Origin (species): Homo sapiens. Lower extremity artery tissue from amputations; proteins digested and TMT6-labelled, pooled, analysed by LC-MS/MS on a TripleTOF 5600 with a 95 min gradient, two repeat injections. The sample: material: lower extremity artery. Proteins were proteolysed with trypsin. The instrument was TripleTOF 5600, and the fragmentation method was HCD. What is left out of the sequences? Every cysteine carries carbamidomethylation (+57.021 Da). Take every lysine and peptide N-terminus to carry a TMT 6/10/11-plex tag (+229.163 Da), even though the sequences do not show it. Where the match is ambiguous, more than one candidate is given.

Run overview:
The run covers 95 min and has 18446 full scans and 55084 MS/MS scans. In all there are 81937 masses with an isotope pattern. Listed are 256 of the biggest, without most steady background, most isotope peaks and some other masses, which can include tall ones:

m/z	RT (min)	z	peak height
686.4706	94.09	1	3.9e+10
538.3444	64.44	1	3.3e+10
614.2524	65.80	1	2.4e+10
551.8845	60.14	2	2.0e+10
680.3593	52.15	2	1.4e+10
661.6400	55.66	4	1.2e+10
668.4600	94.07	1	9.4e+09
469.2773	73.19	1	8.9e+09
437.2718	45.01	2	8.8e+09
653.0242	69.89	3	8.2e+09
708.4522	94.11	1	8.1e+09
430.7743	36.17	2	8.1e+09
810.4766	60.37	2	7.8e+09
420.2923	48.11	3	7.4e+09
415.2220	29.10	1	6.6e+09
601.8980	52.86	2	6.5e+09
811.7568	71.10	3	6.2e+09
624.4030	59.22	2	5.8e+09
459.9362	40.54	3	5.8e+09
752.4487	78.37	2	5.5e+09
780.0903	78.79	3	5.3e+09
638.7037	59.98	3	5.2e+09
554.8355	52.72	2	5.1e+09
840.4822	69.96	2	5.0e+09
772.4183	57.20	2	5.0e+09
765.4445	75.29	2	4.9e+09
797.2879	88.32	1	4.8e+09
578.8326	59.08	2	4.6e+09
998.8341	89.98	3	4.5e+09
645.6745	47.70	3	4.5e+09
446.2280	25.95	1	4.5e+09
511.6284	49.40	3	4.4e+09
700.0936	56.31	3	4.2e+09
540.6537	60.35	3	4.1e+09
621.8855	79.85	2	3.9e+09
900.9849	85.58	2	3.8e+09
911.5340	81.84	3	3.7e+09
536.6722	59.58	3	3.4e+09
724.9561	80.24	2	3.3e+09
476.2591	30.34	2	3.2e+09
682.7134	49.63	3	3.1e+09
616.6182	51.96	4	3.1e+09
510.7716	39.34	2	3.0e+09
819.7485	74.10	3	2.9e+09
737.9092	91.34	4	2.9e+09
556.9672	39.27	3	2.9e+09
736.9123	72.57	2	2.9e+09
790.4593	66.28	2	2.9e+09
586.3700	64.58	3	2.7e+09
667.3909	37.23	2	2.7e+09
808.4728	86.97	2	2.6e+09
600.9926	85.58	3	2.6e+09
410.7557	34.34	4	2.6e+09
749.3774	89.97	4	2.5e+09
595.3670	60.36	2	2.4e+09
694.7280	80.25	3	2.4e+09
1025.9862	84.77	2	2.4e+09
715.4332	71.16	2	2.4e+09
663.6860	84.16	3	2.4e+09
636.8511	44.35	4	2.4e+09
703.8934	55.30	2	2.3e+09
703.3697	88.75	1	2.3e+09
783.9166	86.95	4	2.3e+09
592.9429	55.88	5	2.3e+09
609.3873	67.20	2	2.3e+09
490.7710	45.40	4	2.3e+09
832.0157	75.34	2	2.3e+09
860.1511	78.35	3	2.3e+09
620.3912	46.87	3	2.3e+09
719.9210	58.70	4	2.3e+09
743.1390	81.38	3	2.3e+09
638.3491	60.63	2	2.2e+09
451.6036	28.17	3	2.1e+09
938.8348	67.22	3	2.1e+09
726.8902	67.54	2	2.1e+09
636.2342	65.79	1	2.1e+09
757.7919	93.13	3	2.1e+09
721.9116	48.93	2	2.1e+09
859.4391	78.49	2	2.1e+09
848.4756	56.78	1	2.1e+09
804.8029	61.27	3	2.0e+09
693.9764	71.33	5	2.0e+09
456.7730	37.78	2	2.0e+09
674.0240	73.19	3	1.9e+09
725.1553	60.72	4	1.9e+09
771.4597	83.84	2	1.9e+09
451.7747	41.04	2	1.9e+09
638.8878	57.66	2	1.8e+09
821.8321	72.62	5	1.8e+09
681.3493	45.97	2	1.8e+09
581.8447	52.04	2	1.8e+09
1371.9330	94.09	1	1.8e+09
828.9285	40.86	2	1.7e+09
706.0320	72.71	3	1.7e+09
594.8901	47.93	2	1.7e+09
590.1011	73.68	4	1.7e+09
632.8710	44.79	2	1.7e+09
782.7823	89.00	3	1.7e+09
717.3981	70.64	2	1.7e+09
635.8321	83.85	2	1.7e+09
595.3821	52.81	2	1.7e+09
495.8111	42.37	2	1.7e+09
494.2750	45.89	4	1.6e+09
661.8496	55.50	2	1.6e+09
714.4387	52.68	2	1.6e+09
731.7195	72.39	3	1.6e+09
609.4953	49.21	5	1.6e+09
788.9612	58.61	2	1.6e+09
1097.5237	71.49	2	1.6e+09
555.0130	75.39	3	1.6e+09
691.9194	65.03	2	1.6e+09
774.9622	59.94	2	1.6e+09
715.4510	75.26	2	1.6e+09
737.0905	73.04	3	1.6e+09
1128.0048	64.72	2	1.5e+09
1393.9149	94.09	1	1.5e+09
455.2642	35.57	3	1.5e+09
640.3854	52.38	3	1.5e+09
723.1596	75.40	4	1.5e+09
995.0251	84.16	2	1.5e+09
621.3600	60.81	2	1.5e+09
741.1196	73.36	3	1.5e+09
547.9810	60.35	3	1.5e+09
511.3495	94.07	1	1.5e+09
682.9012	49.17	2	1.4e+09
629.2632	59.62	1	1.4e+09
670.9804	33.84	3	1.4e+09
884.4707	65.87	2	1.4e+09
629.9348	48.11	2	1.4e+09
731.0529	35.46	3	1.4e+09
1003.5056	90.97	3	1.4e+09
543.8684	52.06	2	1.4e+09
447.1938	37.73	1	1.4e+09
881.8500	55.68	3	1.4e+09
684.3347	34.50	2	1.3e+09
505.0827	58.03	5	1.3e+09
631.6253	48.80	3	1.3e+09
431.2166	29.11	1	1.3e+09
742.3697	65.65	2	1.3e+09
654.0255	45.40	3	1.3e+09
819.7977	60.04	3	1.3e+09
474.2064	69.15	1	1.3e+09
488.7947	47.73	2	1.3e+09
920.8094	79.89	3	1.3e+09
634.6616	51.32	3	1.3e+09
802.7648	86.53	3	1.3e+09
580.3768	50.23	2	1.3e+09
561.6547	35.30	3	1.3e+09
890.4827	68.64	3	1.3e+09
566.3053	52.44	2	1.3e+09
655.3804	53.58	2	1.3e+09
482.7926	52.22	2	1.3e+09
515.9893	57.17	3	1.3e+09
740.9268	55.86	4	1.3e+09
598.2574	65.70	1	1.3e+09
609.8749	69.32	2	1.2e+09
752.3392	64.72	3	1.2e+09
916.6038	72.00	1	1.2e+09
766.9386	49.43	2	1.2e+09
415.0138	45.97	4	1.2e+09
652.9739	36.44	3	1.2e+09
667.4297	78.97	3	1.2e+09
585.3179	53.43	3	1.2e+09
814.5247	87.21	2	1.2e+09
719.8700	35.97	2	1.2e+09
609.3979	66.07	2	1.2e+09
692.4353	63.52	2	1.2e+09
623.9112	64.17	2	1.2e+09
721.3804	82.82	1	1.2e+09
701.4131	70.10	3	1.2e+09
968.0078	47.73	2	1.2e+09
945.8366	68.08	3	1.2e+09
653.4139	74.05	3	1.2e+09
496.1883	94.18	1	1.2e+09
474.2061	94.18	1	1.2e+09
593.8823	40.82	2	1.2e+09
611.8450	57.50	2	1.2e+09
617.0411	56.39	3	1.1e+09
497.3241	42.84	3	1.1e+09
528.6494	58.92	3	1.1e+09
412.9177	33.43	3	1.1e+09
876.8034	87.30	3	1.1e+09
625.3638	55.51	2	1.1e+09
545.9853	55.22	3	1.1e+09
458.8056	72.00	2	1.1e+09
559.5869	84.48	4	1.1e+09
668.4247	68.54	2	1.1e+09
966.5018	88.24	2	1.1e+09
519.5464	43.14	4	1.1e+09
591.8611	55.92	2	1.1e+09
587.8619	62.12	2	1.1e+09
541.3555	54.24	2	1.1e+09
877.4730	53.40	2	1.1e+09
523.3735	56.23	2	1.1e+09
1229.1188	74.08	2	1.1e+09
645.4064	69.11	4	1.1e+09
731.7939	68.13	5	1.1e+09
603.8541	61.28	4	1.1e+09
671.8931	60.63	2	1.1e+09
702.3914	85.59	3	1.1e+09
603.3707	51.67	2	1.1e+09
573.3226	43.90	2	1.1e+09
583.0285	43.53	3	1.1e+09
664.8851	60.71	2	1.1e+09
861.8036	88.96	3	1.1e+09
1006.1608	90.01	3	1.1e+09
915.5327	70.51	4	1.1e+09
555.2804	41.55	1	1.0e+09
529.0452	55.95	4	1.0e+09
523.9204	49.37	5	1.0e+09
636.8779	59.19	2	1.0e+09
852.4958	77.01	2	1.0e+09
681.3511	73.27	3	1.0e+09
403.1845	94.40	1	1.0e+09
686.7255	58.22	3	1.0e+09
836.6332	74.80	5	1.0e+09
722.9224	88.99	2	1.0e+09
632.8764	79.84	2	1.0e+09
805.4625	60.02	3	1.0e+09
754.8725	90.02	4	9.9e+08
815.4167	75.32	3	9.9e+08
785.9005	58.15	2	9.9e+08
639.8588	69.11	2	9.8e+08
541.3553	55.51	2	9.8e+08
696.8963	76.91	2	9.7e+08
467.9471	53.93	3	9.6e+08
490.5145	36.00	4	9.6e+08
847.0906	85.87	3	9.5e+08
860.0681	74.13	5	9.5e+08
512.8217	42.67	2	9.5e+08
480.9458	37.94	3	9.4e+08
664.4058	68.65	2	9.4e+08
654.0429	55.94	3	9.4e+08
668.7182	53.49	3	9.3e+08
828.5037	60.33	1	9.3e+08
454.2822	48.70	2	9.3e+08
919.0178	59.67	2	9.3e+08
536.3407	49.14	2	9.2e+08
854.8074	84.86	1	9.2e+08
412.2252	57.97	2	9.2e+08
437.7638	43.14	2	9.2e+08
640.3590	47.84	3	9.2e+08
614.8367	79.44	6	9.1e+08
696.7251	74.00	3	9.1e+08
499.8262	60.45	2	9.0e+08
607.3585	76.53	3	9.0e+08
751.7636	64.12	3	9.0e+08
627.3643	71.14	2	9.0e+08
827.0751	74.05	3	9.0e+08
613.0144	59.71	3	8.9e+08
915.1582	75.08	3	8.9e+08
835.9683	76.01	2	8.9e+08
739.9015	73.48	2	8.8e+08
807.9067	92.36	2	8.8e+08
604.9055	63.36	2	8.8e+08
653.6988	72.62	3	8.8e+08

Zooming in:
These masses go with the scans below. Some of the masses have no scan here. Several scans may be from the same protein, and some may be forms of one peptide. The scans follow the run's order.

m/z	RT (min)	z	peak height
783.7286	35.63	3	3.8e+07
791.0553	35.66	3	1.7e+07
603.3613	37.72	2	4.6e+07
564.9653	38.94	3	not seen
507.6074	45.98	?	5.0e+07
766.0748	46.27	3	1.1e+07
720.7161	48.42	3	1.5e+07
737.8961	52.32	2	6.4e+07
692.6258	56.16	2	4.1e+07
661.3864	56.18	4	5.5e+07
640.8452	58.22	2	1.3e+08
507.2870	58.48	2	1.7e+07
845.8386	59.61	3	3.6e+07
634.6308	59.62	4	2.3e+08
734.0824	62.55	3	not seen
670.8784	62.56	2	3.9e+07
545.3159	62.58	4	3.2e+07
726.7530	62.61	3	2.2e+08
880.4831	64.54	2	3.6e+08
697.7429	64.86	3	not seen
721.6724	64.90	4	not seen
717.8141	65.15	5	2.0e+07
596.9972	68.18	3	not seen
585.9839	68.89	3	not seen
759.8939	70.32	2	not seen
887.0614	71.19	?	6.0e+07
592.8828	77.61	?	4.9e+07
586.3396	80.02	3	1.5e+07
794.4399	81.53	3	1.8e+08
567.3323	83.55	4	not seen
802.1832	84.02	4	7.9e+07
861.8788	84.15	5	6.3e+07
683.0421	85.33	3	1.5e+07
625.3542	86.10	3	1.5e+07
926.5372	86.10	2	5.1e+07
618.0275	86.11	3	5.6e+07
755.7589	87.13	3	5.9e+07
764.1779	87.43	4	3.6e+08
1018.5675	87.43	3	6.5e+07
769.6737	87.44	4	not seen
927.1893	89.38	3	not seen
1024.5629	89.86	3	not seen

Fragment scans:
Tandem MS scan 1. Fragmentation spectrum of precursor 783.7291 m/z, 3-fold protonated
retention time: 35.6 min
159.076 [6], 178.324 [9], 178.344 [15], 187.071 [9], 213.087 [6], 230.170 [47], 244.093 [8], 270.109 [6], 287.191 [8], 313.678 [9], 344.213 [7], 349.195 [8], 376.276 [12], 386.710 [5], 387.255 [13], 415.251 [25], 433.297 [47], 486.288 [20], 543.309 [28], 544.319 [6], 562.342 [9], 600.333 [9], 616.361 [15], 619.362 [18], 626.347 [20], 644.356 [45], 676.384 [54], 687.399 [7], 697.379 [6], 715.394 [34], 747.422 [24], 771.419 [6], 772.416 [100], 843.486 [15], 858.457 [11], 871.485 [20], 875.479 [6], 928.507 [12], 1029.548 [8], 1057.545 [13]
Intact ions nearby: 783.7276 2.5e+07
ID: GGAAGTAGVGETGSGDQAGGEGK [firm]
Labelled peaks: 376.276 y1 | 433.297 y2 | 562.342 y3 | 619.362 y4 | 676.384 y5 | 747.422 y6 | 875.479 y7 | 287.191 b1 | 344.213 b2 | 415.251 b3 | 486.288 b4 | 543.309 b5 | 644.356 b6 | 715.394 b7 | 772.416 b8 | 871.485 b9 | 928.507 b10 | 1057.545 b11 | 858.457 y7-NH3 | 626.347 b6-H2O | 697.379 b7-H2O | 387.255 a3 | 616.361 a6 | 687.399 a7 | 843.486 a9 | 1029.548 a11 | 159.076 GT internal | 187.071 GE internal | 244.093 DQ internal | 230.170 cleaved tag

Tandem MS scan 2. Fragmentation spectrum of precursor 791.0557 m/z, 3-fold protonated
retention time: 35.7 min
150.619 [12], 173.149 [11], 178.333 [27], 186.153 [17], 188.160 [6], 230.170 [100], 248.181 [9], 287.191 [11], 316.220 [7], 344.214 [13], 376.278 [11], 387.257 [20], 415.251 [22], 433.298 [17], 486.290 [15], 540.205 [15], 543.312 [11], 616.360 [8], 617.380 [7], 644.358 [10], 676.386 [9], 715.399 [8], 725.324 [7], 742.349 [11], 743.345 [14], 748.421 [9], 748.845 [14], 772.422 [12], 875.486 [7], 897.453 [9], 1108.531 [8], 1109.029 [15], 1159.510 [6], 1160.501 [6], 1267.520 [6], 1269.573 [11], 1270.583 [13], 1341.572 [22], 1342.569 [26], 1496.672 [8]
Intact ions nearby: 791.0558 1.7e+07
Compared with scan 1, the neutral mass is about 21.98 Da heavier. Recurring here: that scan's b5, b6, b7, b8, y1, y2, y5 and y7.
ID: GGAAGTAGVGETGSGDQAGGEGK + a sodium ion in place of a proton (+21.982 Da) (site open) [good]
Labelled peaks: 376.278 y1 | 433.298 y2 | 676.386 y5 | 875.486 y7 | 287.191 b1 | 344.214 b2 | 415.251 b3 | 486.290 b4 | 543.312 b5 | 644.358 b6 | 715.399 b7 | 772.422 b8 | 1496.672 b16 | 316.220 a2 | 387.257 a3 | 616.360 a6 | 230.170 cleaved tag

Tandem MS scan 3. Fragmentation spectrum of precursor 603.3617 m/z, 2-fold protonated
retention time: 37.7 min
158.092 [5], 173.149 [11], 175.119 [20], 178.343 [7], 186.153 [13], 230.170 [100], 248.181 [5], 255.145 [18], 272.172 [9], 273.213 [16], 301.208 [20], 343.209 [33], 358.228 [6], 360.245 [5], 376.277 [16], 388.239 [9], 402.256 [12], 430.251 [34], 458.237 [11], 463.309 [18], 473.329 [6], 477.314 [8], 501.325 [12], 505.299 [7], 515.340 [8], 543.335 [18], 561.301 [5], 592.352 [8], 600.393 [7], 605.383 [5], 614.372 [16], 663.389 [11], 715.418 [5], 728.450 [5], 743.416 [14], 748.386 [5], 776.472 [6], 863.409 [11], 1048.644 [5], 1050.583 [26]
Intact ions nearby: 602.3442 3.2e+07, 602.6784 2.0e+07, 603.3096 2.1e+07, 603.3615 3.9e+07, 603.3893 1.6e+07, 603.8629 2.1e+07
ID: AELAESK [firm]
Labelled peaks: 376.277 y1 | 463.309 y2 | 592.352 y3 | 663.389 y4 | 776.472 y5 | 301.208 b1 | 430.251 b2 | 543.335 b3 | 614.372 b4 | 743.416 b5 | 273.213 a1 | 402.256 a2 | 515.340 a3 | 715.418 a5 | 230.170 cleaved tag
Likely co-fragmented peptide: GTLVQTK, charge 2, m/z 602.89; its peaks: 388.239 b2 | 501.325 b3 | 600.393 b4 | 605.383 y3 | 728.450 b5

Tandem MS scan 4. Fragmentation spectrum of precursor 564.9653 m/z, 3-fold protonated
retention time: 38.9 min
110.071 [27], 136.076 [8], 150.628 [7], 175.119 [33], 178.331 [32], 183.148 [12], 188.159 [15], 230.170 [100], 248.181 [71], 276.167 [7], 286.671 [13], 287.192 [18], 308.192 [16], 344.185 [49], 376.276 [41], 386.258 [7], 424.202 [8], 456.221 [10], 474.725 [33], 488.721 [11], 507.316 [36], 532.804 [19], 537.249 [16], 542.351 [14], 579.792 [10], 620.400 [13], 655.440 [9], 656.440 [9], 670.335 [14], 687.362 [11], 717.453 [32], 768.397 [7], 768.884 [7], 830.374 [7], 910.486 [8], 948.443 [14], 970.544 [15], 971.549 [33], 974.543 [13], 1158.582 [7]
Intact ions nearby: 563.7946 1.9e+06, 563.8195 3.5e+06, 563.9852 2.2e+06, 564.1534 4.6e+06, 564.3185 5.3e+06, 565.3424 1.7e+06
ID: ARDDCEPLMK [firm]
Labelled peaks: 376.276 y1 | 507.316 y2 | 620.400 y3 | 717.453 y4 | 286.671 b3²⁺ | 687.362 b4 | 344.185 b4²⁺ | 424.202 b5²⁺ | 488.721 b6²⁺ | 537.249 b7²⁺ | 670.335 b4-NH3 | 830.374 b5-NH3 | 230.170 cleaved tag

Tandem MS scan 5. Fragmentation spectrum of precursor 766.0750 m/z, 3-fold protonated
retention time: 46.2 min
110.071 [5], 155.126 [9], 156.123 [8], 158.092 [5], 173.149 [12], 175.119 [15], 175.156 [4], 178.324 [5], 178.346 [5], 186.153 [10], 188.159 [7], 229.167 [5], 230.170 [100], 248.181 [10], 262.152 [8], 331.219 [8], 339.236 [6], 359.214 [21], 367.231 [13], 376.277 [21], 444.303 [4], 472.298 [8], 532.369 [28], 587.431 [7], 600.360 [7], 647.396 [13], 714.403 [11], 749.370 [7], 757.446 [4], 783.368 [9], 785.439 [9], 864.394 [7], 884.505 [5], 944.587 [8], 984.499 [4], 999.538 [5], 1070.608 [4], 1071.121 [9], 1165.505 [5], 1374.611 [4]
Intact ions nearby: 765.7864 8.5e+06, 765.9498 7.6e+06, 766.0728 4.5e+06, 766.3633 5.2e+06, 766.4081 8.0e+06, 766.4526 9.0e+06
ID: HIAEEADRKYEEVAR + a sodium ion in place of a proton (+21.982 Da) (site open) [tentative]
Labelled peaks: 175.119 y1 | 367.231 b1 | 158.092 y1-NH3 | 339.236 a1 | 110.071 H immonium | 230.170 cleaved tag

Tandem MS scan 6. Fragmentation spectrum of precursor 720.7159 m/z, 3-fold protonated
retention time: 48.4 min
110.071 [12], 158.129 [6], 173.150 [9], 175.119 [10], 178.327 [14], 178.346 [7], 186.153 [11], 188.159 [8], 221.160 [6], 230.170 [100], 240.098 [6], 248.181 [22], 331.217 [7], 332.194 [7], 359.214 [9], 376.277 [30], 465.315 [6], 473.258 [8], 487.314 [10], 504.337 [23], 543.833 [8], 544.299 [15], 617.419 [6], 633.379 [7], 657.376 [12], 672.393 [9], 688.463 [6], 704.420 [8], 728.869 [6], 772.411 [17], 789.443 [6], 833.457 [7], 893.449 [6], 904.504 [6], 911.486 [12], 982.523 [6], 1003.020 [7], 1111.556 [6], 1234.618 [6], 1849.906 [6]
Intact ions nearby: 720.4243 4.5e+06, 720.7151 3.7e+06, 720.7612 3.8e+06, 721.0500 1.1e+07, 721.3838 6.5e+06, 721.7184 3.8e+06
ID: ENALDRAEQAEAEQK [firm]
Labelled peaks: 376.277 y1 | 504.337 y2 | 633.379 y3 | 704.420 y4 | 833.457 y5 | 904.504 y6 | 359.214 b1 | 473.258 b2 | 544.299 b3 | 657.376 b4 | 772.411 b5 | 728.869 b11²⁺ | 487.314 y2-NH3 | 911.486 b6-NH3 | 982.523 b7-NH3 | 1111.556 b8-NH3 | 331.217 a1 | 230.170 cleaved tag

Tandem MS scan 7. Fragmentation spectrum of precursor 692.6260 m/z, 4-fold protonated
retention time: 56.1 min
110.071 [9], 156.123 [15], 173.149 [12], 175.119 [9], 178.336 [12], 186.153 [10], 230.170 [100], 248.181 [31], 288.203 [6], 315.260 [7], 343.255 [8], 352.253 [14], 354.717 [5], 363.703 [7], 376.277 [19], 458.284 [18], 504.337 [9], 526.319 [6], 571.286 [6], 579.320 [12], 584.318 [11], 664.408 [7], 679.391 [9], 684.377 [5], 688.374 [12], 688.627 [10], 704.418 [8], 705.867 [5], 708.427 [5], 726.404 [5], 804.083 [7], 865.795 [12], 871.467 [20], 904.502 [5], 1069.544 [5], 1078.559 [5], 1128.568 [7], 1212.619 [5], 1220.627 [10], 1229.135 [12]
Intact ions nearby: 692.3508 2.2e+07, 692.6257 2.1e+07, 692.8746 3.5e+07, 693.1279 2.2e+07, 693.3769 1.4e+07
ID: LDKENALDRAEQAEAEQK + a sodium ion in place of a proton (+21.982 Da) (site open) [tentative]
Labelled peaks: 376.277 y1 | 504.337 y2 | 704.418 y4 | 904.502 y6 | 705.867 y10²⁺ | 343.255 b1 | 458.284 b2 | 679.391 b8²⁺ | 579.320 b11³⁺ | 315.260 a1 | 688.374 p-NH3⁴⁺ | 230.170 cleaved tag | 688.627 p-NH3⁴⁺+i

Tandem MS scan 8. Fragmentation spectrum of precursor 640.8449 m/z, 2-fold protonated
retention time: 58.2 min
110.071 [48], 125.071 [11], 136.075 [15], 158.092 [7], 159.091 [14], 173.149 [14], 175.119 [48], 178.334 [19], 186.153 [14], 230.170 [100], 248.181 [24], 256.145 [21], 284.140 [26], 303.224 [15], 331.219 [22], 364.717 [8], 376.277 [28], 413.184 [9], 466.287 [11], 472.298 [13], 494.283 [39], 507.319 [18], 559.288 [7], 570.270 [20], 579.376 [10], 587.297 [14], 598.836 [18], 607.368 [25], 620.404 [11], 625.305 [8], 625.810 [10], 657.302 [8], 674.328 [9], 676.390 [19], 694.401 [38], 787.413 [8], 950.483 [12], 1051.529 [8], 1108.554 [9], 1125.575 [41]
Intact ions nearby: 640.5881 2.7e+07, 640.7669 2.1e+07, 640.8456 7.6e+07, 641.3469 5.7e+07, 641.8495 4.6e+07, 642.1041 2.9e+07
ID: TYISPWER [firm]
Labelled peaks: 175.119 y1 | 587.297 y4 | 674.328 y5 | 787.413 y6 | 950.483 y7 | 331.219 b1 | 494.283 b2 | 607.368 b3 | 694.401 b4 | 158.092 y1-NH3 | 570.270 y4-NH3 | 657.302 y5-NH3 | 676.390 b4-H2O | 303.224 a1 | 466.287 a2 | 579.376 a3 | 256.145 PW-CO internal | 284.140 PW internal | 413.184 PWE internal | 136.075 Y immonium | 159.091 W immonium | 230.170 cleaved tag

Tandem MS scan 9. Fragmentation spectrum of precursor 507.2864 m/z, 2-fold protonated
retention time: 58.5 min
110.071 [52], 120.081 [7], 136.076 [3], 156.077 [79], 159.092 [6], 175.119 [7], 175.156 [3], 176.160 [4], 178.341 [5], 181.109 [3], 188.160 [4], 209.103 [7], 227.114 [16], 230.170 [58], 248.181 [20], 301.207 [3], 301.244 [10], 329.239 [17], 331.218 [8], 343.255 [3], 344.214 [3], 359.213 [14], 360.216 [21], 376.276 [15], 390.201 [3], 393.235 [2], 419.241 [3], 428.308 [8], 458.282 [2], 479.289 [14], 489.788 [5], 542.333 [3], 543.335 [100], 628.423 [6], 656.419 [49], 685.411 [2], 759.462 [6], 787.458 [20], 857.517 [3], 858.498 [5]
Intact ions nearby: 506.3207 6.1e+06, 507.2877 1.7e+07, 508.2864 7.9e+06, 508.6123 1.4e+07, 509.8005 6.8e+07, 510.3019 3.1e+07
ID: VVDLMAH [firm]
Labelled peaks: 156.077 y1 | 227.114 y2 | 329.239 b1 | 428.308 b2 | 543.335 b3 | 656.419 b4 | 787.458 b5 | 858.498 b6 | 209.103 y2-H2O | 301.244 a1 | 628.423 a4 | 759.462 a5 | 110.071 H immonium | 230.170 cleaved tag

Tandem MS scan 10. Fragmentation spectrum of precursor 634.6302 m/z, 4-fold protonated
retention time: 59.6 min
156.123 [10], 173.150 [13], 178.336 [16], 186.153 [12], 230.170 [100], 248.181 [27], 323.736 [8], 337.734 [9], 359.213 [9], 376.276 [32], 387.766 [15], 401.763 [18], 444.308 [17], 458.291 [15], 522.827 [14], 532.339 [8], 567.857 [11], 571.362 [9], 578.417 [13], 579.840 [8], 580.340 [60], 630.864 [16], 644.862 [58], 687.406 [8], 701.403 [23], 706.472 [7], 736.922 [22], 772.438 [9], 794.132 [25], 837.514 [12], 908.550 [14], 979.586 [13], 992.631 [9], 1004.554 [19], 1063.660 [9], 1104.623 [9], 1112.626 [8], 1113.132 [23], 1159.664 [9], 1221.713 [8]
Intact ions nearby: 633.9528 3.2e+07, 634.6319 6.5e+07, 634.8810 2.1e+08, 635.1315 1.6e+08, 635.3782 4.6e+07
ID: SKQLEDELAAMQKK [firm]
Labelled peaks: 376.276 y1 | 992.631 y4 | 1063.660 y5 | 532.339 y5²⁺ | 567.857 y6²⁺ | 337.734 b2²⁺ | 401.763 b3²⁺ | 522.827 b5²⁺ | 1159.664 b6 | 580.340 b6²⁺ | 644.862 b7²⁺ | 701.403 b8²⁺ | 736.922 b9²⁺ | 772.438 b10²⁺ | 230.170 cleaved tag

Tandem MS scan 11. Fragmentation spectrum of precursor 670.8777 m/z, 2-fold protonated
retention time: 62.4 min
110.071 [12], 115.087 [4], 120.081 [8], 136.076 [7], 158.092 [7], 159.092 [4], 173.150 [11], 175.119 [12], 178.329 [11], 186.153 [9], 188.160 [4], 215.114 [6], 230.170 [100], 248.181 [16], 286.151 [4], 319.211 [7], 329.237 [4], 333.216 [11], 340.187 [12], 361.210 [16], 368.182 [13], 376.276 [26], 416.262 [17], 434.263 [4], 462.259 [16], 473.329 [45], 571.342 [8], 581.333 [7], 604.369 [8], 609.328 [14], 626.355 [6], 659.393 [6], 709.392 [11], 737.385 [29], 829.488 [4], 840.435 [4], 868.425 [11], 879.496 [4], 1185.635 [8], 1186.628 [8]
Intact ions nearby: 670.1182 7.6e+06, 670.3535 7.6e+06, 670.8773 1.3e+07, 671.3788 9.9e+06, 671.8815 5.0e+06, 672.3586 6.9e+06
ID: MTFQMPK [firm]
Labelled peaks: 376.276 y1 | 473.329 y2 | 604.369 y3 | 879.496 y5 | 361.210 b1 | 462.259 b2 | 609.328 b3 | 737.385 b4 | 868.425 b5 | 333.216 a1 | 434.263 a2 | 581.333 a3 | 709.392 a4 | 840.435 a5 | 120.081 F immonium | 230.170 cleaved tag

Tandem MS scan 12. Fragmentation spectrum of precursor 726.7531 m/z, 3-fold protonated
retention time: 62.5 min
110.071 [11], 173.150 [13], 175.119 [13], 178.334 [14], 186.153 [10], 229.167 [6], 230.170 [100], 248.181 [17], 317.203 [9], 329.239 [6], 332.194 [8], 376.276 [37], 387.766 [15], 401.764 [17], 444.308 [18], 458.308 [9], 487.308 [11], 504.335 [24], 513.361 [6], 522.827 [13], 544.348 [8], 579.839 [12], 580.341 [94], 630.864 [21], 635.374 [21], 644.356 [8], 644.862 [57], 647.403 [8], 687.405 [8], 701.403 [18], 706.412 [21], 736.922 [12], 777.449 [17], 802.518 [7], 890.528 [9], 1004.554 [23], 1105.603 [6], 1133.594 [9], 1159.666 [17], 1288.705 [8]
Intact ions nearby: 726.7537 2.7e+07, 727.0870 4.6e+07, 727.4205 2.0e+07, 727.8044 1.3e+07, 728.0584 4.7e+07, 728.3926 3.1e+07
Relative to scan 10, this peptide measures about 357.25 Da lighter. Shared peaks include scan 10's b3²⁺, b5²⁺, b6, b6²⁺, b7²⁺, b8²⁺, b9²⁺ and y1. Moved by the same mass: that scan's y4 to 635.374 (y3 here), y5 to 706.412 (y4 here).
ID: SKQLEDELAAMQK [firm]
Labelled peaks: 376.276 y1 | 504.335 y2 | 635.374 y3 | 706.412 y4 | 777.449 y5 | 890.528 y6 | 317.203 b1 | 802.518 b3 | 401.764 b3²⁺ | 458.308 b4²⁺ | 522.827 b5²⁺ | 1159.666 b6 | 580.341 b6²⁺ | 1288.705 b7 | 644.862 b7²⁺ | 701.403 b8²⁺ | 736.922 b9²⁺ | 487.308 y2-NH3 | 230.170 cleaved tag

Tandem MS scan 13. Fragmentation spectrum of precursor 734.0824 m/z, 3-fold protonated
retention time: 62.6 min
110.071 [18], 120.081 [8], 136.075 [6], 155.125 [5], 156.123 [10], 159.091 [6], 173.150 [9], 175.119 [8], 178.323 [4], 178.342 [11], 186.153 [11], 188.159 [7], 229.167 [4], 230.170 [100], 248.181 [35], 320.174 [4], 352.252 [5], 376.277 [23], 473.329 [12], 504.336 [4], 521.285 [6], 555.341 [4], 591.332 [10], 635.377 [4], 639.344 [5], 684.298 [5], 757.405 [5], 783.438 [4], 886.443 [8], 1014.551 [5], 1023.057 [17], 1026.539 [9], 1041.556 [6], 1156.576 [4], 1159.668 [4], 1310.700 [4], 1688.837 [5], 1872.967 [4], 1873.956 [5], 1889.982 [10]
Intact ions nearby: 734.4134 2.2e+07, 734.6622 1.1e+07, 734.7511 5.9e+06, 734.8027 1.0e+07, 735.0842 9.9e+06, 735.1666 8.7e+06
ID: SKQLEDELAAMQK plus a sodium ion in place of a proton (+21.982 Da), site not determined [tentative]
Labelled peaks: 376.277 y1 | 504.336 y2 | 635.377 y3 | 1041.556 y7 | 521.285 y7²⁺ | 1156.576 y8 | 1159.668 b6 | 1310.700 b7 | 783.438 b10²⁺ | 230.170 cleaved tag

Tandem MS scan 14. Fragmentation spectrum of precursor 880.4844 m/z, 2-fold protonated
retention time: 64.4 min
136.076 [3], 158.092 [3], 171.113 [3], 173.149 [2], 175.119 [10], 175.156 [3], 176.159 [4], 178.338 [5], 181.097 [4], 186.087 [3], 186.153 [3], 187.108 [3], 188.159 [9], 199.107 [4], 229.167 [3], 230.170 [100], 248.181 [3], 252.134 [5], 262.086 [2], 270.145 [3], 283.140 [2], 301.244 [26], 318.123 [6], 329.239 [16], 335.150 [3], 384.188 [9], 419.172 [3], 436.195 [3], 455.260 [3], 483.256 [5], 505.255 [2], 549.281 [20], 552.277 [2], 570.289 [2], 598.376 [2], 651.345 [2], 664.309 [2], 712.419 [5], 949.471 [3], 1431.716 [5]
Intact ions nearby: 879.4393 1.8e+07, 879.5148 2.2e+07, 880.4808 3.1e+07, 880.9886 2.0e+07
ID: VPTANVSVVDLTCR [firm]
Labelled peaks: 175.119 y1 | 335.150 y2 | 436.195 y3 | 549.281 y4 | 664.309 y5 | 949.471 y8 | 1431.716 y13 | 329.239 b1 | 598.376 b4 | 712.419 b5 | 158.092 y1-NH3 | 318.123 y2-NH3 | 419.172 y3-NH3 | 301.244 a1 | 252.134 PTA-H2O internal | 270.145 PTA internal | 384.188 PTAN internal | 483.256 PTANV internal | 570.289 PTANVS internal | 230.170 cleaved tag

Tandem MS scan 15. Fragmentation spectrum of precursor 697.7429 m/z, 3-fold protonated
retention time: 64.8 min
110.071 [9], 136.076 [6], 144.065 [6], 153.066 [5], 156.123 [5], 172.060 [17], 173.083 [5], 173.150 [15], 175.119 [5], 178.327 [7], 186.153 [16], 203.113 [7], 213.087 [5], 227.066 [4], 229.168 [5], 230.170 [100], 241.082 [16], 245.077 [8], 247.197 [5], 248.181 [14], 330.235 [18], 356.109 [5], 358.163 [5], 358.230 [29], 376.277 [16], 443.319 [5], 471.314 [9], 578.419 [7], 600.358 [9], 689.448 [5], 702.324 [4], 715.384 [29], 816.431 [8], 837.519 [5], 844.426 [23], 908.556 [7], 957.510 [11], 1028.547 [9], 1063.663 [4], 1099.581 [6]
Compared with scan 10, this peptide measures about 444.28 Da lighter. Shared peaks include that scan's y1 and y5. Shifted by that mass: that scan's b6 to 715.384 (b4 here).
ID: QLEDELAAMQKK [firm]
Labelled peaks: 376.277 y1 | 1063.663 y5 | 358.230 b1 | 471.314 b2 | 600.358 b3 | 715.384 b4 | 844.426 b5 | 957.510 b6 | 1028.547 b7 | 1099.581 b8 | 330.235 a1 | 443.319 a2 | 816.431 a5 | 358.163 LED internal | 230.170 cleaved tag

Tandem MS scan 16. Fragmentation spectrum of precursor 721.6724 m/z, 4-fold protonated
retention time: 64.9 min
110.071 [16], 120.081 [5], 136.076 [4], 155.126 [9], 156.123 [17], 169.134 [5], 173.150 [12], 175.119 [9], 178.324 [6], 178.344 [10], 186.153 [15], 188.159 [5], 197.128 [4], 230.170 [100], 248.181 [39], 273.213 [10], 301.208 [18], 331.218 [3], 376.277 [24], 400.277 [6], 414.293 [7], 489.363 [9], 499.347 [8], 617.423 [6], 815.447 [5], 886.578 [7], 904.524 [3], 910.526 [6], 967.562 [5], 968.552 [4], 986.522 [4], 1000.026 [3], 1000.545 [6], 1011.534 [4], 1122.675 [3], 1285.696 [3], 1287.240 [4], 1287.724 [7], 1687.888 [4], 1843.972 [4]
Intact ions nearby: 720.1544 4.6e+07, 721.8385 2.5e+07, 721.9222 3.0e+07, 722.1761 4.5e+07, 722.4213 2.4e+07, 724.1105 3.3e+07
ID: ALKDEEKMELQEIQLK with a sodium ion in place of a proton (+21.982 Da); the site is not settled [tentative]
Labelled peaks: 376.277 y1 | 489.363 y2 | 617.423 y3 | 1122.675 y7 | 301.208 b1 | 414.293 b2 | 886.578 b4 | 273.213 a1 | 230.170 cleaved tag

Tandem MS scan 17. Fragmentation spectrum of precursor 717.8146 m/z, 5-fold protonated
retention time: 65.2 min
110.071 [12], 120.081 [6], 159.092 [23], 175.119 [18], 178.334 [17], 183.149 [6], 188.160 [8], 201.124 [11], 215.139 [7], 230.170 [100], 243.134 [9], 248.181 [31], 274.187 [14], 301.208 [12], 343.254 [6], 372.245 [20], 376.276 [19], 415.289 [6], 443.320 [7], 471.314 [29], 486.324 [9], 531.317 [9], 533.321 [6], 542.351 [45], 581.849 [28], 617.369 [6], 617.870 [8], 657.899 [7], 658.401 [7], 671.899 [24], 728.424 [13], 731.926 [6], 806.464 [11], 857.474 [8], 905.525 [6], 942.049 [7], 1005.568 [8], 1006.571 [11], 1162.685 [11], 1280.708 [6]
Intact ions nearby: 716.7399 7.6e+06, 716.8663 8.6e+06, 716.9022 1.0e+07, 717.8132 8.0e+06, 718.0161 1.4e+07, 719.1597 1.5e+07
ID: AAVAWEAGKPLSIEEIEVAPPKAHEVR [good]
Labelled peaks: 175.119 y1 | 274.187 y2 | 533.321 y7²⁺ | 1162.685 y8 | 581.849 y8²⁺ | 617.369 y9²⁺ | 301.208 b1 | 372.245 b2 | 471.314 b3 | 542.351 b4 | 728.424 b5 | 857.474 b6 | 671.899 b9²⁺ | 657.899 y10-H2O²⁺ | 443.320 a3 | 201.124 LS internal | 215.139 IE-CO internal | 243.134 IE internal | 415.289 GK internal | 486.324 AGK internal | 110.071 H immonium | 159.092 W immonium | 230.170 cleaved tag | 617.870 y9²⁺+i | 658.401 y10-H2O²⁺+i

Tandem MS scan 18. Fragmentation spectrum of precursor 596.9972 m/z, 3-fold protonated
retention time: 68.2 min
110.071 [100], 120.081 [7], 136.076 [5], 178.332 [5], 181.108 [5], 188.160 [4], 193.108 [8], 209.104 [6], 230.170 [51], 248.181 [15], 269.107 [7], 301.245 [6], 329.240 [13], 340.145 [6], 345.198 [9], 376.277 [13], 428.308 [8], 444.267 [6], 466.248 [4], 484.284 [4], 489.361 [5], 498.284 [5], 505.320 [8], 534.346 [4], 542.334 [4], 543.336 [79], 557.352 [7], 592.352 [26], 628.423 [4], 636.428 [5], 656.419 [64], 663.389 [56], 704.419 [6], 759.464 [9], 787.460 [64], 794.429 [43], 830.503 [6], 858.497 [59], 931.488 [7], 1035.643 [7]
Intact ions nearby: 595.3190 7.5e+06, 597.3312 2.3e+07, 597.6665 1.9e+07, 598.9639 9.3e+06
Relative to scan 9, the neutral mass is about 775.41 Da heavier. Shared peaks include that scan's b1, b2, b3, b4, b5 and b6. Shifted by that mass: that scan's y1 to 931.488 (y6 here).
ID: VVDLMAHMASKE [firm]
Labelled peaks: 505.320 y2 | 592.352 y3 | 663.389 y4 | 794.429 y5 | 931.488 y6 | 466.248 y6²⁺ | 329.240 b1 | 428.308 b2 | 543.336 b3 | 656.419 b4 | 787.460 b5 | 858.497 b6 | 498.284 b7²⁺ | 301.245 a1 | 628.423 a4 | 759.464 a5 | 830.503 a6 | 181.108 AH-CO internal | 209.104 AH internal | 269.107 HM internal | 340.145 MAH internal | 110.071 H immonium | 230.170 cleaved tag

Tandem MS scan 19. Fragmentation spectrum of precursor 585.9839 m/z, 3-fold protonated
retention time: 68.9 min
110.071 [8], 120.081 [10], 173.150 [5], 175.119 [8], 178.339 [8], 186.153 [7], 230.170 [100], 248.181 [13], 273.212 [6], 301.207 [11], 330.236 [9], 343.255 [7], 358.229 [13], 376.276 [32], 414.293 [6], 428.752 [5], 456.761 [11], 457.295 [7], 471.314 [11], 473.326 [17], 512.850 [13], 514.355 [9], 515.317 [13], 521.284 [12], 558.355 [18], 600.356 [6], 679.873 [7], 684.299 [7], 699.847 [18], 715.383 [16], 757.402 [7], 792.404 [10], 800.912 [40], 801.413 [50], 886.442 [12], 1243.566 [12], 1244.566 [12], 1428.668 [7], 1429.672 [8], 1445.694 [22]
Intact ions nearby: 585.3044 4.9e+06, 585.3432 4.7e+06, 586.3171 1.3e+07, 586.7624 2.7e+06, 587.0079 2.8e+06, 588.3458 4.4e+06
Relative to scan 15, the neutral mass is about 335.28 Da lighter. Shared peaks include scan 15's b1, b2, b3, b4 and y1.
ID: QLEDELAAMQK, carrying a sodium ion in place of a proton (+21.982 Da) at an undetermined site [good]
Labelled peaks: 376.276 y1 | 521.284 y7²⁺ | 358.229 b1 | 471.314 b2 | 600.356 b3 | 715.383 b4 | 330.236 a1 | 230.170 cleaved tag

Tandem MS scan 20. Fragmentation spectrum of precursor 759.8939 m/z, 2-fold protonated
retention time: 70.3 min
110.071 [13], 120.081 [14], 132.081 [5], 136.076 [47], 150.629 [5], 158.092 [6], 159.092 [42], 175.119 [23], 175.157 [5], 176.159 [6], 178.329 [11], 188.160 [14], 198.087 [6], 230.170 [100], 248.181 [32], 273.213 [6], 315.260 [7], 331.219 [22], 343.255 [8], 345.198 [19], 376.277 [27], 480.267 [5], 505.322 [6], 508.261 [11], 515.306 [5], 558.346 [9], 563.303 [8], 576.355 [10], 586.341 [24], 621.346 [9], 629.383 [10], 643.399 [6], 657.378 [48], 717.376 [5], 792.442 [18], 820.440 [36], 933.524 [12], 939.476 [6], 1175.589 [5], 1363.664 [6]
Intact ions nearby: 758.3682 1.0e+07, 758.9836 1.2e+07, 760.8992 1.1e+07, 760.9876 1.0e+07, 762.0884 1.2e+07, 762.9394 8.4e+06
ID: DYIFGNYIER [firm]
Labelled peaks: 175.119 y1 | 345.198 b1 | 508.261 b2 | 621.346 b3 | 939.476 b6 | 158.092 y1-NH3 | 480.267 a2 | 120.081 F immonium | 136.076 Y immonium | 230.170 cleaved tag

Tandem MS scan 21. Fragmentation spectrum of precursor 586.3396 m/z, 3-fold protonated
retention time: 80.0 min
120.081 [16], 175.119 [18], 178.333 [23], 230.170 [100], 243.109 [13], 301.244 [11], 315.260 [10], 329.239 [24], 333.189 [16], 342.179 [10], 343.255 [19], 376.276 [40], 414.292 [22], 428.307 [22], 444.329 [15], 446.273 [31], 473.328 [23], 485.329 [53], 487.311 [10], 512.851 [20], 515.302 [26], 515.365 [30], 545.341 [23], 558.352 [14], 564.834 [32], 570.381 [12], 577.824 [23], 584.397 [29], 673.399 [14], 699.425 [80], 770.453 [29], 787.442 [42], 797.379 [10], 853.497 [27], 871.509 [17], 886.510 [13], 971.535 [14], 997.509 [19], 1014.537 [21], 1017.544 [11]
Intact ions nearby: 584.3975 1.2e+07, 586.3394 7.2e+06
ID: LAAVDATVNQVLASR [good]
Labelled peaks: 175.119 y1 | 333.189 y3 | 446.273 y4 | 545.341 y5 | 673.399 y6 | 787.442 y7 | 886.510 y8 | 343.255 b1 | 414.292 b2 | 485.329 b3 | 584.397 b4 | 699.425 b5 | 871.509 b7 | 853.497 b7-H2O | 315.260 a1 | 243.109 NQ internal | 342.179 VNQ internal | 230.170 cleaved tag

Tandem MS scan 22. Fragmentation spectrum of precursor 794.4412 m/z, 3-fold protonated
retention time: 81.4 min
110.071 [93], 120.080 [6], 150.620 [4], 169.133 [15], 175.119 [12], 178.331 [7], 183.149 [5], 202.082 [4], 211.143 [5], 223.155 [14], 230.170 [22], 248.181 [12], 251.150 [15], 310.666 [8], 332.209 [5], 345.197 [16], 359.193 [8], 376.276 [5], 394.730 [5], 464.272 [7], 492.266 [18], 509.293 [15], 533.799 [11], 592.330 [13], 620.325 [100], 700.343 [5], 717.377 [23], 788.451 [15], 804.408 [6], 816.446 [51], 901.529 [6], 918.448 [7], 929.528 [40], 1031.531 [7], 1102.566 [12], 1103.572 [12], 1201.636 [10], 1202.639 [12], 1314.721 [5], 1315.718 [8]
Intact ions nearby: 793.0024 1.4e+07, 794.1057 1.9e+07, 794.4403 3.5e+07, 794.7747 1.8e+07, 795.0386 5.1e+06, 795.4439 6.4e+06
ID: no confident match
Some peaks fit a peptide that may have been co-isolated: DFQPVLHLVALNSPLSGGMR, charge 3, m/z 794.11; its peaks: 175.119 y1 | 492.266 b2 | 620.325 b3 | 717.377 b4 | 804.408 y8 | 816.446 b5 | 918.448 y9 | 929.528 b6 | 1031.531 y10 | 1102.566 y11 | 1201.636 y12 | 1314.721 y13

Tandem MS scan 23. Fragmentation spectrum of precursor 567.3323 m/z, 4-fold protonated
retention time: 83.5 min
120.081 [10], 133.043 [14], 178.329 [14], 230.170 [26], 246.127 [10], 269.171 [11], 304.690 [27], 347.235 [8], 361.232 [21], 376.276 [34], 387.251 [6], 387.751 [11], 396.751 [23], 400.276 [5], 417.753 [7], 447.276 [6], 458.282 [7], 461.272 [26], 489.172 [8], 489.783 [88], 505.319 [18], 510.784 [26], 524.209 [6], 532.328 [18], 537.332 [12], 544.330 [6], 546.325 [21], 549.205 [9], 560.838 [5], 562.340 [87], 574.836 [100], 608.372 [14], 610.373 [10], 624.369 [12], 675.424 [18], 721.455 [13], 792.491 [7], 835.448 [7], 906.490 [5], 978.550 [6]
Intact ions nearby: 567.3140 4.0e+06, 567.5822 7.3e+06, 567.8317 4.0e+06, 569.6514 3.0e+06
ID: VAHALAEGLGVIACIGEK [firm]
Labelled peaks: 376.276 y1 | 505.319 y2 | 562.340 y3 | 675.424 y4 | 835.448 y5 | 906.490 y6 | 400.276 b2 | 537.332 b3 | 269.171 b3²⁺ | 608.372 b4 | 304.690 b4²⁺ | 721.455 b5 | 361.232 b5²⁺ | 792.491 b6 | 396.751 b6²⁺ | 461.272 b7²⁺ | 978.550 b8 | 489.783 b8²⁺ | 546.325 b9²⁺ | 574.836 b10²⁺ | 624.369 b11²⁺ | 544.330 y3-H2O | 133.043 C(cam) immonium | 230.170 cleaved tag

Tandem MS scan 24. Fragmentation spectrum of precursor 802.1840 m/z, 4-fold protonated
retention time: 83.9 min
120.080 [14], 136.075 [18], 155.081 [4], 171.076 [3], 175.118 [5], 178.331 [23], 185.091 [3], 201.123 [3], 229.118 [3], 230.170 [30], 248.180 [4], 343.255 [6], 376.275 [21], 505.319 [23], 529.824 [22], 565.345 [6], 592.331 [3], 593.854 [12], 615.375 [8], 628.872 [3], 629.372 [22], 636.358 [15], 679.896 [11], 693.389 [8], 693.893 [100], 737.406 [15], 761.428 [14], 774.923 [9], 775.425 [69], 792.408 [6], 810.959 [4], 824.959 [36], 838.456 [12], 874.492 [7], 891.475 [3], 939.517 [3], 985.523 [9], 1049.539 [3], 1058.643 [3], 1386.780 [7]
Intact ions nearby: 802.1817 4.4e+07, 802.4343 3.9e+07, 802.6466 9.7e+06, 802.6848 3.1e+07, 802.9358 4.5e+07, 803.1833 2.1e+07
ID: IKWGDAGAEYVVESTGVFTTMEK [firm]
Labelled peaks: 376.275 y1 | 505.319 y2 | 636.358 y3 | 737.406 y4 | 838.456 y5 | 985.523 y6 | 343.255 b1 | 1058.643 b5 | 529.824 b5²⁺ | 565.345 b6²⁺ | 593.854 b7²⁺ | 629.372 b8²⁺ | 1386.780 b9 | 693.893 b9²⁺ | 775.425 b10²⁺ | 824.959 b11²⁺ | 874.492 b12²⁺ | 201.123 VE-CO internal | 229.118 VE internal | 120.080 F immonium | 136.075 Y immonium | 230.170 cleaved tag

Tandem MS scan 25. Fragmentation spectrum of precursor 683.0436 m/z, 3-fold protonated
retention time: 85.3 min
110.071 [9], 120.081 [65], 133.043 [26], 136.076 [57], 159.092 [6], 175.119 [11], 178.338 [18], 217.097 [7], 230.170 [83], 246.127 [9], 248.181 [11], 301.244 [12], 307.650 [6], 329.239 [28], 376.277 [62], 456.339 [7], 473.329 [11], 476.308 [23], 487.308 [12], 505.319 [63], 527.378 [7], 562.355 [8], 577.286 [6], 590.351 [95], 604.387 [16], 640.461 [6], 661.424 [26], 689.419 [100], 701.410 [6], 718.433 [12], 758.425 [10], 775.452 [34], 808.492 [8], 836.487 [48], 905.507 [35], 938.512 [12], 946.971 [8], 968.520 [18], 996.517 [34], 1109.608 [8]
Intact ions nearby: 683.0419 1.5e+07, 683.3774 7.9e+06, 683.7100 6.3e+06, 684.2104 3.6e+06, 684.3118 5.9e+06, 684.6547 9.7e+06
ID: VFNVFCLYGNVEK [firm]
Labelled peaks: 376.277 y1 | 505.319 y2 | 604.387 y3 | 718.433 y4 | 775.452 y5 | 938.512 y6 | 329.239 b1 | 476.308 b2 | 590.351 b3 | 689.419 b4 | 836.487 b5 | 996.517 b6 | 1109.608 b7 | 487.308 y2-H2O | 701.410 y4-NH3 | 758.425 y5-NH3 | 301.244 a1 | 562.355 a3 | 661.424 a4 | 808.492 a5 | 968.520 a6 | 120.081 F immonium | 133.043 C(cam) immonium | 136.076 Y immonium | 230.170 cleaved tag

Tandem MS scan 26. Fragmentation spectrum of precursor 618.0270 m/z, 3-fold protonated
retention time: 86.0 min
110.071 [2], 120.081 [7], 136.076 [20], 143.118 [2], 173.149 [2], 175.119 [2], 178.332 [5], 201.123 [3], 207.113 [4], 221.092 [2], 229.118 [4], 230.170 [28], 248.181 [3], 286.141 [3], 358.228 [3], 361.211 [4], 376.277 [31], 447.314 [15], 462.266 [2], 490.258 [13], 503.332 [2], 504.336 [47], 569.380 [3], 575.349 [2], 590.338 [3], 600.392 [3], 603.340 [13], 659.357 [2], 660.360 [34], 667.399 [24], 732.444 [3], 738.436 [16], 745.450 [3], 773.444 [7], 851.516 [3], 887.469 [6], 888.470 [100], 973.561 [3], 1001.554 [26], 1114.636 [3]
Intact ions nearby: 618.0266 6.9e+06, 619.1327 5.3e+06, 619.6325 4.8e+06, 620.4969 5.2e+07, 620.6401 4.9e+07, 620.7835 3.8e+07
ID: MELGIDLLAYGAK [firm]
Labelled peaks: 376.277 y1 | 447.314 y2 | 504.336 y3 | 667.399 y4 | 738.436 y5 | 851.516 y6 | 361.211 b1 | 490.258 b2 | 603.340 b3 | 660.360 b4 | 773.444 b5 | 888.470 b6 | 1001.554 b7 | 1114.636 b8 | 575.349 a3 | 745.450 a5 | 973.561 a7 | 201.123 ID-CO internal | 221.092 YG internal | 229.118 ID internal | 286.141 GID internal | 136.076 Y immonium | 230.170 cleaved tag

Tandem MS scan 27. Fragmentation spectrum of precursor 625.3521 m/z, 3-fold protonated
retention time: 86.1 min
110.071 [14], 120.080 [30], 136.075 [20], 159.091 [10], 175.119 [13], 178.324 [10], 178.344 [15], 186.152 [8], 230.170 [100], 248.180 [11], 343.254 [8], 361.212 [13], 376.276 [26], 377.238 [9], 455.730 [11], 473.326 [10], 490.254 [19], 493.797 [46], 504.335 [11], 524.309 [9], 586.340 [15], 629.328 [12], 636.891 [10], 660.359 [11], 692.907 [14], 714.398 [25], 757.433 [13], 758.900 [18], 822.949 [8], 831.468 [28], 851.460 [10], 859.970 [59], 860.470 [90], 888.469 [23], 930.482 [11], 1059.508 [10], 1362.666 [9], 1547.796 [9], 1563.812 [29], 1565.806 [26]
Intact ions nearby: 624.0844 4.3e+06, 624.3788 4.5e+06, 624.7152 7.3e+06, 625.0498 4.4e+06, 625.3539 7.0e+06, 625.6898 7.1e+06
ID: unknown

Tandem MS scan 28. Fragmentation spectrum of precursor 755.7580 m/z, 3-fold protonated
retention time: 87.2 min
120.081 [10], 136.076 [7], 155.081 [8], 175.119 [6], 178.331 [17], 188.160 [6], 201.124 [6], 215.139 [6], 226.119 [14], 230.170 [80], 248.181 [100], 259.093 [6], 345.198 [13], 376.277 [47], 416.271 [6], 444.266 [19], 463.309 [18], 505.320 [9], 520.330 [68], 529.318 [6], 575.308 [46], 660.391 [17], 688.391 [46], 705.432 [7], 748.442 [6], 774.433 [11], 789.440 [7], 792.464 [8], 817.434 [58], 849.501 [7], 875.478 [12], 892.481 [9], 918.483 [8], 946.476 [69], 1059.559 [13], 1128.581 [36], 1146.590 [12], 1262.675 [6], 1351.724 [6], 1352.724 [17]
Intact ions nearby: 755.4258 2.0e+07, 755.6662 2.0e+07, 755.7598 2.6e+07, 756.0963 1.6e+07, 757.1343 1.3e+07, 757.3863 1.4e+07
ID: DVMLEELSLLTN[Deamidated]RGSK with an M+1 precursor [good]
Labelled peaks: 376.277 y1 | 463.309 y2 | 520.330 y3 | 345.198 b1 | 444.266 b2 | 575.308 b3 | 688.391 b4 | 817.434 b5 | 946.476 b6 | 1059.559 b7 | 1146.590 b8 | 774.433 y5-NH3 | 875.478 y6-NH3 | 1128.581 b8-H2O | 892.481 b14-H2O²⁺ | 416.271 a2 | 789.440 a5 | 918.483 a6 | 201.124 LS internal | 215.139 LT internal | 259.093 EE internal | 230.170 cleaved tag

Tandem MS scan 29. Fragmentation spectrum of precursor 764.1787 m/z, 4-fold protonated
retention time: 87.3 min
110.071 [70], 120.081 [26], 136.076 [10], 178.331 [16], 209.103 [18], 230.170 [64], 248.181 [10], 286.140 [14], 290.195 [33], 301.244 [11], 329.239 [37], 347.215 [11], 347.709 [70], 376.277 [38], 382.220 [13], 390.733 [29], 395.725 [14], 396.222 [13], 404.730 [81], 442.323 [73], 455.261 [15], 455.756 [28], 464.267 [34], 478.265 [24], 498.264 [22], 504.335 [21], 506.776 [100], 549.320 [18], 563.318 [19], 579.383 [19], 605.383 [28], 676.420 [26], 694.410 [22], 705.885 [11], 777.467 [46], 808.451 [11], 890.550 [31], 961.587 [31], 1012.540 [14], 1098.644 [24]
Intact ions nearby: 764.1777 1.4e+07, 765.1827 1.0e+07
ID: VIHDNFGIVEGLMTTVHAITATQK [firm]
Labelled peaks: 376.277 y1 | 504.335 y2 | 605.383 y3 | 676.420 y4 | 777.467 y5 | 890.550 y6 | 961.587 y7 | 1098.644 y8 | 329.239 b1 | 442.323 b2 | 579.383 b3 | 290.195 b3²⁺ | 694.410 b4 | 347.709 b4²⁺ | 808.451 b5 | 404.730 b5²⁺ | 478.265 b6²⁺ | 1012.540 b7 | 506.776 b7²⁺ | 563.318 b8²⁺ | 705.885 b11²⁺ | 395.725 b5-H2O²⁺ | 498.264 b7-NH3²⁺ | 301.244 a1 | 209.103 HA internal | 286.140 VEG internal | 110.071 H immonium | 120.081 F immonium | 230.170 cleaved tag

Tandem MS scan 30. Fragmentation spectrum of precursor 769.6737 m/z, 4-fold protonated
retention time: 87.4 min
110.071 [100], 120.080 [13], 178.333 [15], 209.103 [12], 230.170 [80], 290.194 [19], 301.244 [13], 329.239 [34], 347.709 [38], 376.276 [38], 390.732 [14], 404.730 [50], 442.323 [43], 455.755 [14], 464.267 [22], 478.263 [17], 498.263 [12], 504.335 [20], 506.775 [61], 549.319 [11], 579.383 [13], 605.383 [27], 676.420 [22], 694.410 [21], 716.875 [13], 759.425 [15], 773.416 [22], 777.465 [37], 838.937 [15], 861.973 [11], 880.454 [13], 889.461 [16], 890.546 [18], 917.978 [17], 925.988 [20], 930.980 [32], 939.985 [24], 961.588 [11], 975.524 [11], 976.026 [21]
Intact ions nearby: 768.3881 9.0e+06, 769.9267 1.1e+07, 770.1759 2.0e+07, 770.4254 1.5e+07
Against scan 29, the neutral mass is about 21.98 Da heavier. The peaks in common include that scan's b7²⁺, y1, y2, y3, y4, y5, y6 and y7. Moved by the same mass, divided by the ion's charge: scan 29's b11²⁺ to 716.875.
ID: VIHDNFGIVEGLMTTVHAITATQK with a sodium ion in place of a proton (+21.982 Da); the site is not settled [good]
Labelled peaks: 376.276 y1 | 504.335 y2 | 605.383 y3 | 676.420 y4 | 777.465 y5 | 890.546 y6 | 961.588 y7 | 976.026 y16²⁺ | 329.239 b1 | 442.323 b2 | 579.383 b3 | 290.194 b3²⁺ | 694.410 b4 | 347.709 b4²⁺ | 404.730 b5²⁺ | 478.263 b6²⁺ | 506.775 b7²⁺ | 716.875 b11²⁺ | 773.416 b12²⁺ | 838.937 b13²⁺ | 889.461 b14²⁺ | 939.985 b15²⁺ | 917.978 y15-NH3²⁺ | 498.263 b7-NH3²⁺ | 880.454 b14-H2O²⁺ | 930.980 b15-H2O²⁺ | 301.244 a1 | 209.103 HA internal | 110.071 H immonium | 120.080 F immonium | 230.170 cleaved tag

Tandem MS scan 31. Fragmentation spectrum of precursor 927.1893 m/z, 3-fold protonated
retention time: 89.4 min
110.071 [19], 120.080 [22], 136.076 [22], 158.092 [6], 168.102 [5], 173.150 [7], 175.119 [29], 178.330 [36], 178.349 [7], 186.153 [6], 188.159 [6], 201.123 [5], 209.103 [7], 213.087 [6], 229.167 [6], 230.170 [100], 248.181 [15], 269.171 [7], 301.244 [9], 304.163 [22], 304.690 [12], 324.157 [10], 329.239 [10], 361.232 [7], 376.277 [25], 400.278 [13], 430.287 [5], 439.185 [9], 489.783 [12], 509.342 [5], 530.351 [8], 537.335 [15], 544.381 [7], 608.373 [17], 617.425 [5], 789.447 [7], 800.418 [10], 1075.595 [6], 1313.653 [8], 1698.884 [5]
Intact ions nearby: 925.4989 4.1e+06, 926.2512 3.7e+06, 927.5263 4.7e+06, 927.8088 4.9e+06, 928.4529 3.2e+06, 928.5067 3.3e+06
Against scan 23, the neutral mass is about 513.25 Da heavier. Shared peaks include scan 23's b2, b3, b3²⁺, b4, b4²⁺, b5²⁺ and b8²⁺. Moved by the same mass: scan 23's y3 to 1075.595 (y7 here).
ID: VAHALAEGLGVIACIGEKLDER [good]
Labelled peaks: 175.119 y1 | 304.163 y2 | 1075.595 y7 | 329.239 b1 | 400.278 b2 | 537.335 b3 | 269.171 b3²⁺ | 608.373 b4 | 304.690 b4²⁺ | 361.232 b5²⁺ | 489.783 b8²⁺ | 158.092 y1-NH3 | 301.244 a1 | 509.342 a3 | 110.071 H immonium | 230.170 cleaved tag

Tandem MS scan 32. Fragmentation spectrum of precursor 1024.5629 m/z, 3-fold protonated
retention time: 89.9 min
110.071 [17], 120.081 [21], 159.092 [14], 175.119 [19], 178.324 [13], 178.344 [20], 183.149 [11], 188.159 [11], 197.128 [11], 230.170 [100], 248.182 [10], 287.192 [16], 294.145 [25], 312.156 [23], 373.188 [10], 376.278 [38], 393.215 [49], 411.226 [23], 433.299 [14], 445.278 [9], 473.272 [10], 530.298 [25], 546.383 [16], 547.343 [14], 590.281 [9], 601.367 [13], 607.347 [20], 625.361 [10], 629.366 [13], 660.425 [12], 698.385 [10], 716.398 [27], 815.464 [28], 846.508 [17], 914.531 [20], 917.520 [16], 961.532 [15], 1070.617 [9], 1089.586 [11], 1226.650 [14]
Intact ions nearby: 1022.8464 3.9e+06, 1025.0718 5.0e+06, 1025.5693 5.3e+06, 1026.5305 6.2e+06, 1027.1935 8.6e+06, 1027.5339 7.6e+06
ID: GWGVSVVVGVAASGEEIATRPFQLVTGR [good]
Labelled peaks: 175.119 y1 | 917.520 y8 | 287.192 b1 | 473.272 b2 | 530.298 b3 | 629.366 b4 | 716.398 b5 | 815.464 b6 | 914.531 b7 | 1070.617 b9 | 698.385 b5-H2O | 445.278 a2 | 601.367 a4 | 373.188 PFQ internal | 120.081 F immonium | 159.092 W immonium | 230.170 cleaved tag

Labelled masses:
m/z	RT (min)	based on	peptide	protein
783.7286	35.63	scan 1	GGAAGTAGVGETGSGDQAGGEGK	MYOZ1
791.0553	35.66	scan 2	GGAAGTAGVGETGSGDQAGGEGK with a sodium ion in place of a proton (+21.982 Da); the site is not settled	MYOZ1
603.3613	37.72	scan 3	AELAESK	TPM3
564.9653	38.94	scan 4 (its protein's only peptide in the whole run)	ARDDCEPLMK	SFRP4 (rests on one peptide)
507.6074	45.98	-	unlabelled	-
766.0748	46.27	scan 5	HIAEEADRKYEEVAR + a sodium ion in place of a proton (+21.982 Da) (site open) (only a guess)	TPM3 (or a close relative), if the peptide is right
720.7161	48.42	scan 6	ENALDRAEQAEAEQK	TPM3
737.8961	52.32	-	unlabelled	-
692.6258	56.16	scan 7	LDKENALDRAEQAEAEQK plus a sodium ion in place of a proton (+21.982 Da), site not determined (only a guess)	TPM3, if the peptide is right
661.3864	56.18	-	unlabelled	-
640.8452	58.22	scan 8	TYISPWER	MYOZ1
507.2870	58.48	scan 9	VVDLMAH	GAPDH
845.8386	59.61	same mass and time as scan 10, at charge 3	SKQLEDELAAMQKK	TPM3
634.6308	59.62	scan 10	SKQLEDELAAMQKK	TPM3
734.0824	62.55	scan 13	SKQLEDELAAMQK + a sodium ion in place of a proton (+21.982 Da) (site open) (only a guess)	TPM3, if the peptide is right
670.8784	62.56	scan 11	MTFQMPK	MYOZ1
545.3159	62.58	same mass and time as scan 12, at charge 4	SKQLEDELAAMQK	TPM3
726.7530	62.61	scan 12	SKQLEDELAAMQK	TPM3
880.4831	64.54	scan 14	VPTANVSVVDLTCR	GAPDH
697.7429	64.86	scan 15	QLEDELAAMQKK	TPM3
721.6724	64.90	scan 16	ALKDEEKMELQEIQLK and a sodium ion in place of a proton (+21.982 Da), position not fixed by the fragments (only a guess)	TPM3, if the peptide is right
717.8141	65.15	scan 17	AAVAWEAGKPLSIEEIEVAPPKAHEVR	ADH5
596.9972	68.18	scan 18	VVDLMAHMASKE	GAPDH
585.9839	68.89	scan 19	QLEDELAAMQK, carrying a sodium ion in place of a proton (+21.982 Da) at an undetermined site	TPM3
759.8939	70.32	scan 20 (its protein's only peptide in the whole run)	DYIFGNYIER	ITIH3 (rests on one peptide)
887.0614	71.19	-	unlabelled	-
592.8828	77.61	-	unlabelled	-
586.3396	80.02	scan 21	LAAVDATVNQVLASR	PDIA6
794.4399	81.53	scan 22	unlabelled	-
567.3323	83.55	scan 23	VAHALAEGLGVIACIGEK	TPI1
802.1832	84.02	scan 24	IKWGDAGAEYVVESTGVFTTMEK	GAPDH
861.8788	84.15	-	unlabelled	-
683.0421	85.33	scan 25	VFNVFCLYGNVEK	HNRNPL
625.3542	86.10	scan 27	unlabelled	-
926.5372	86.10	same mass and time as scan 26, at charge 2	MELGIDLLAYGAK	MYOZ1
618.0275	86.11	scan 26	MELGIDLLAYGAK	MYOZ1
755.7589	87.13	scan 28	DVMLEELSLLTN[Deamidated]RGSK with an M+1 precursor	MYOZ1
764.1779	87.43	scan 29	VIHDNFGIVEGLMTTVHAITATQK	GAPDH
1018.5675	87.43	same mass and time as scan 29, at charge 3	VIHDNFGIVEGLMTTVHAITATQK	GAPDH
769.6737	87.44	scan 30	VIHDNFGIVEGLMTTVHAITATQK and a sodium ion in place of a proton (+21.982 Da), position not fixed by the fragments	GAPDH
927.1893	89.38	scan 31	VAHALAEGLGVIACIGEKLDER	TPI1
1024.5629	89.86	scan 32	GWGVSVVVGVAASGEEIATRPFQLVTGR	ADH5

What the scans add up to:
- Scans 1, 2, 8, 11, 26 and 28: 5 peptides of Myozenin-1 (MYOZ1, Q9NP98). These scans cover residues 43-58, 154-176, 183-190, 200-212 and 238-244 of its 299 residues.
- Scans 3, 6, 10, 12, 15 and 19: 6 peptides of Tropomyosin alpha-3 chain (TPM3, P06753). These scans cover residues 17-31, 37-50 and 184-190 of its 285 residues. Scans 5, 7, 13 and 16 may belong here too.
- Scans 9, 14, 18, 24, 29 and 30: 5 peptides of Glyceraldehyde-3-phosphate dehydrogenase (GAPDH, P04406). These scans cover residues 85-107, 163-186, 235-248 and 324-335 of its 335 residues.
- Scans 17 and 32: 2 peptides of Alcohol dehydrogenase class-3 (ADH5, P11766). These scans cover residues 10-36 and 285-312 of its 374 residues.
- Scans 23 and 31: 2 peptides of Triosephosphate isomerase (TPI1, P60174). These scans cover residues 114-135 of its 249 residues.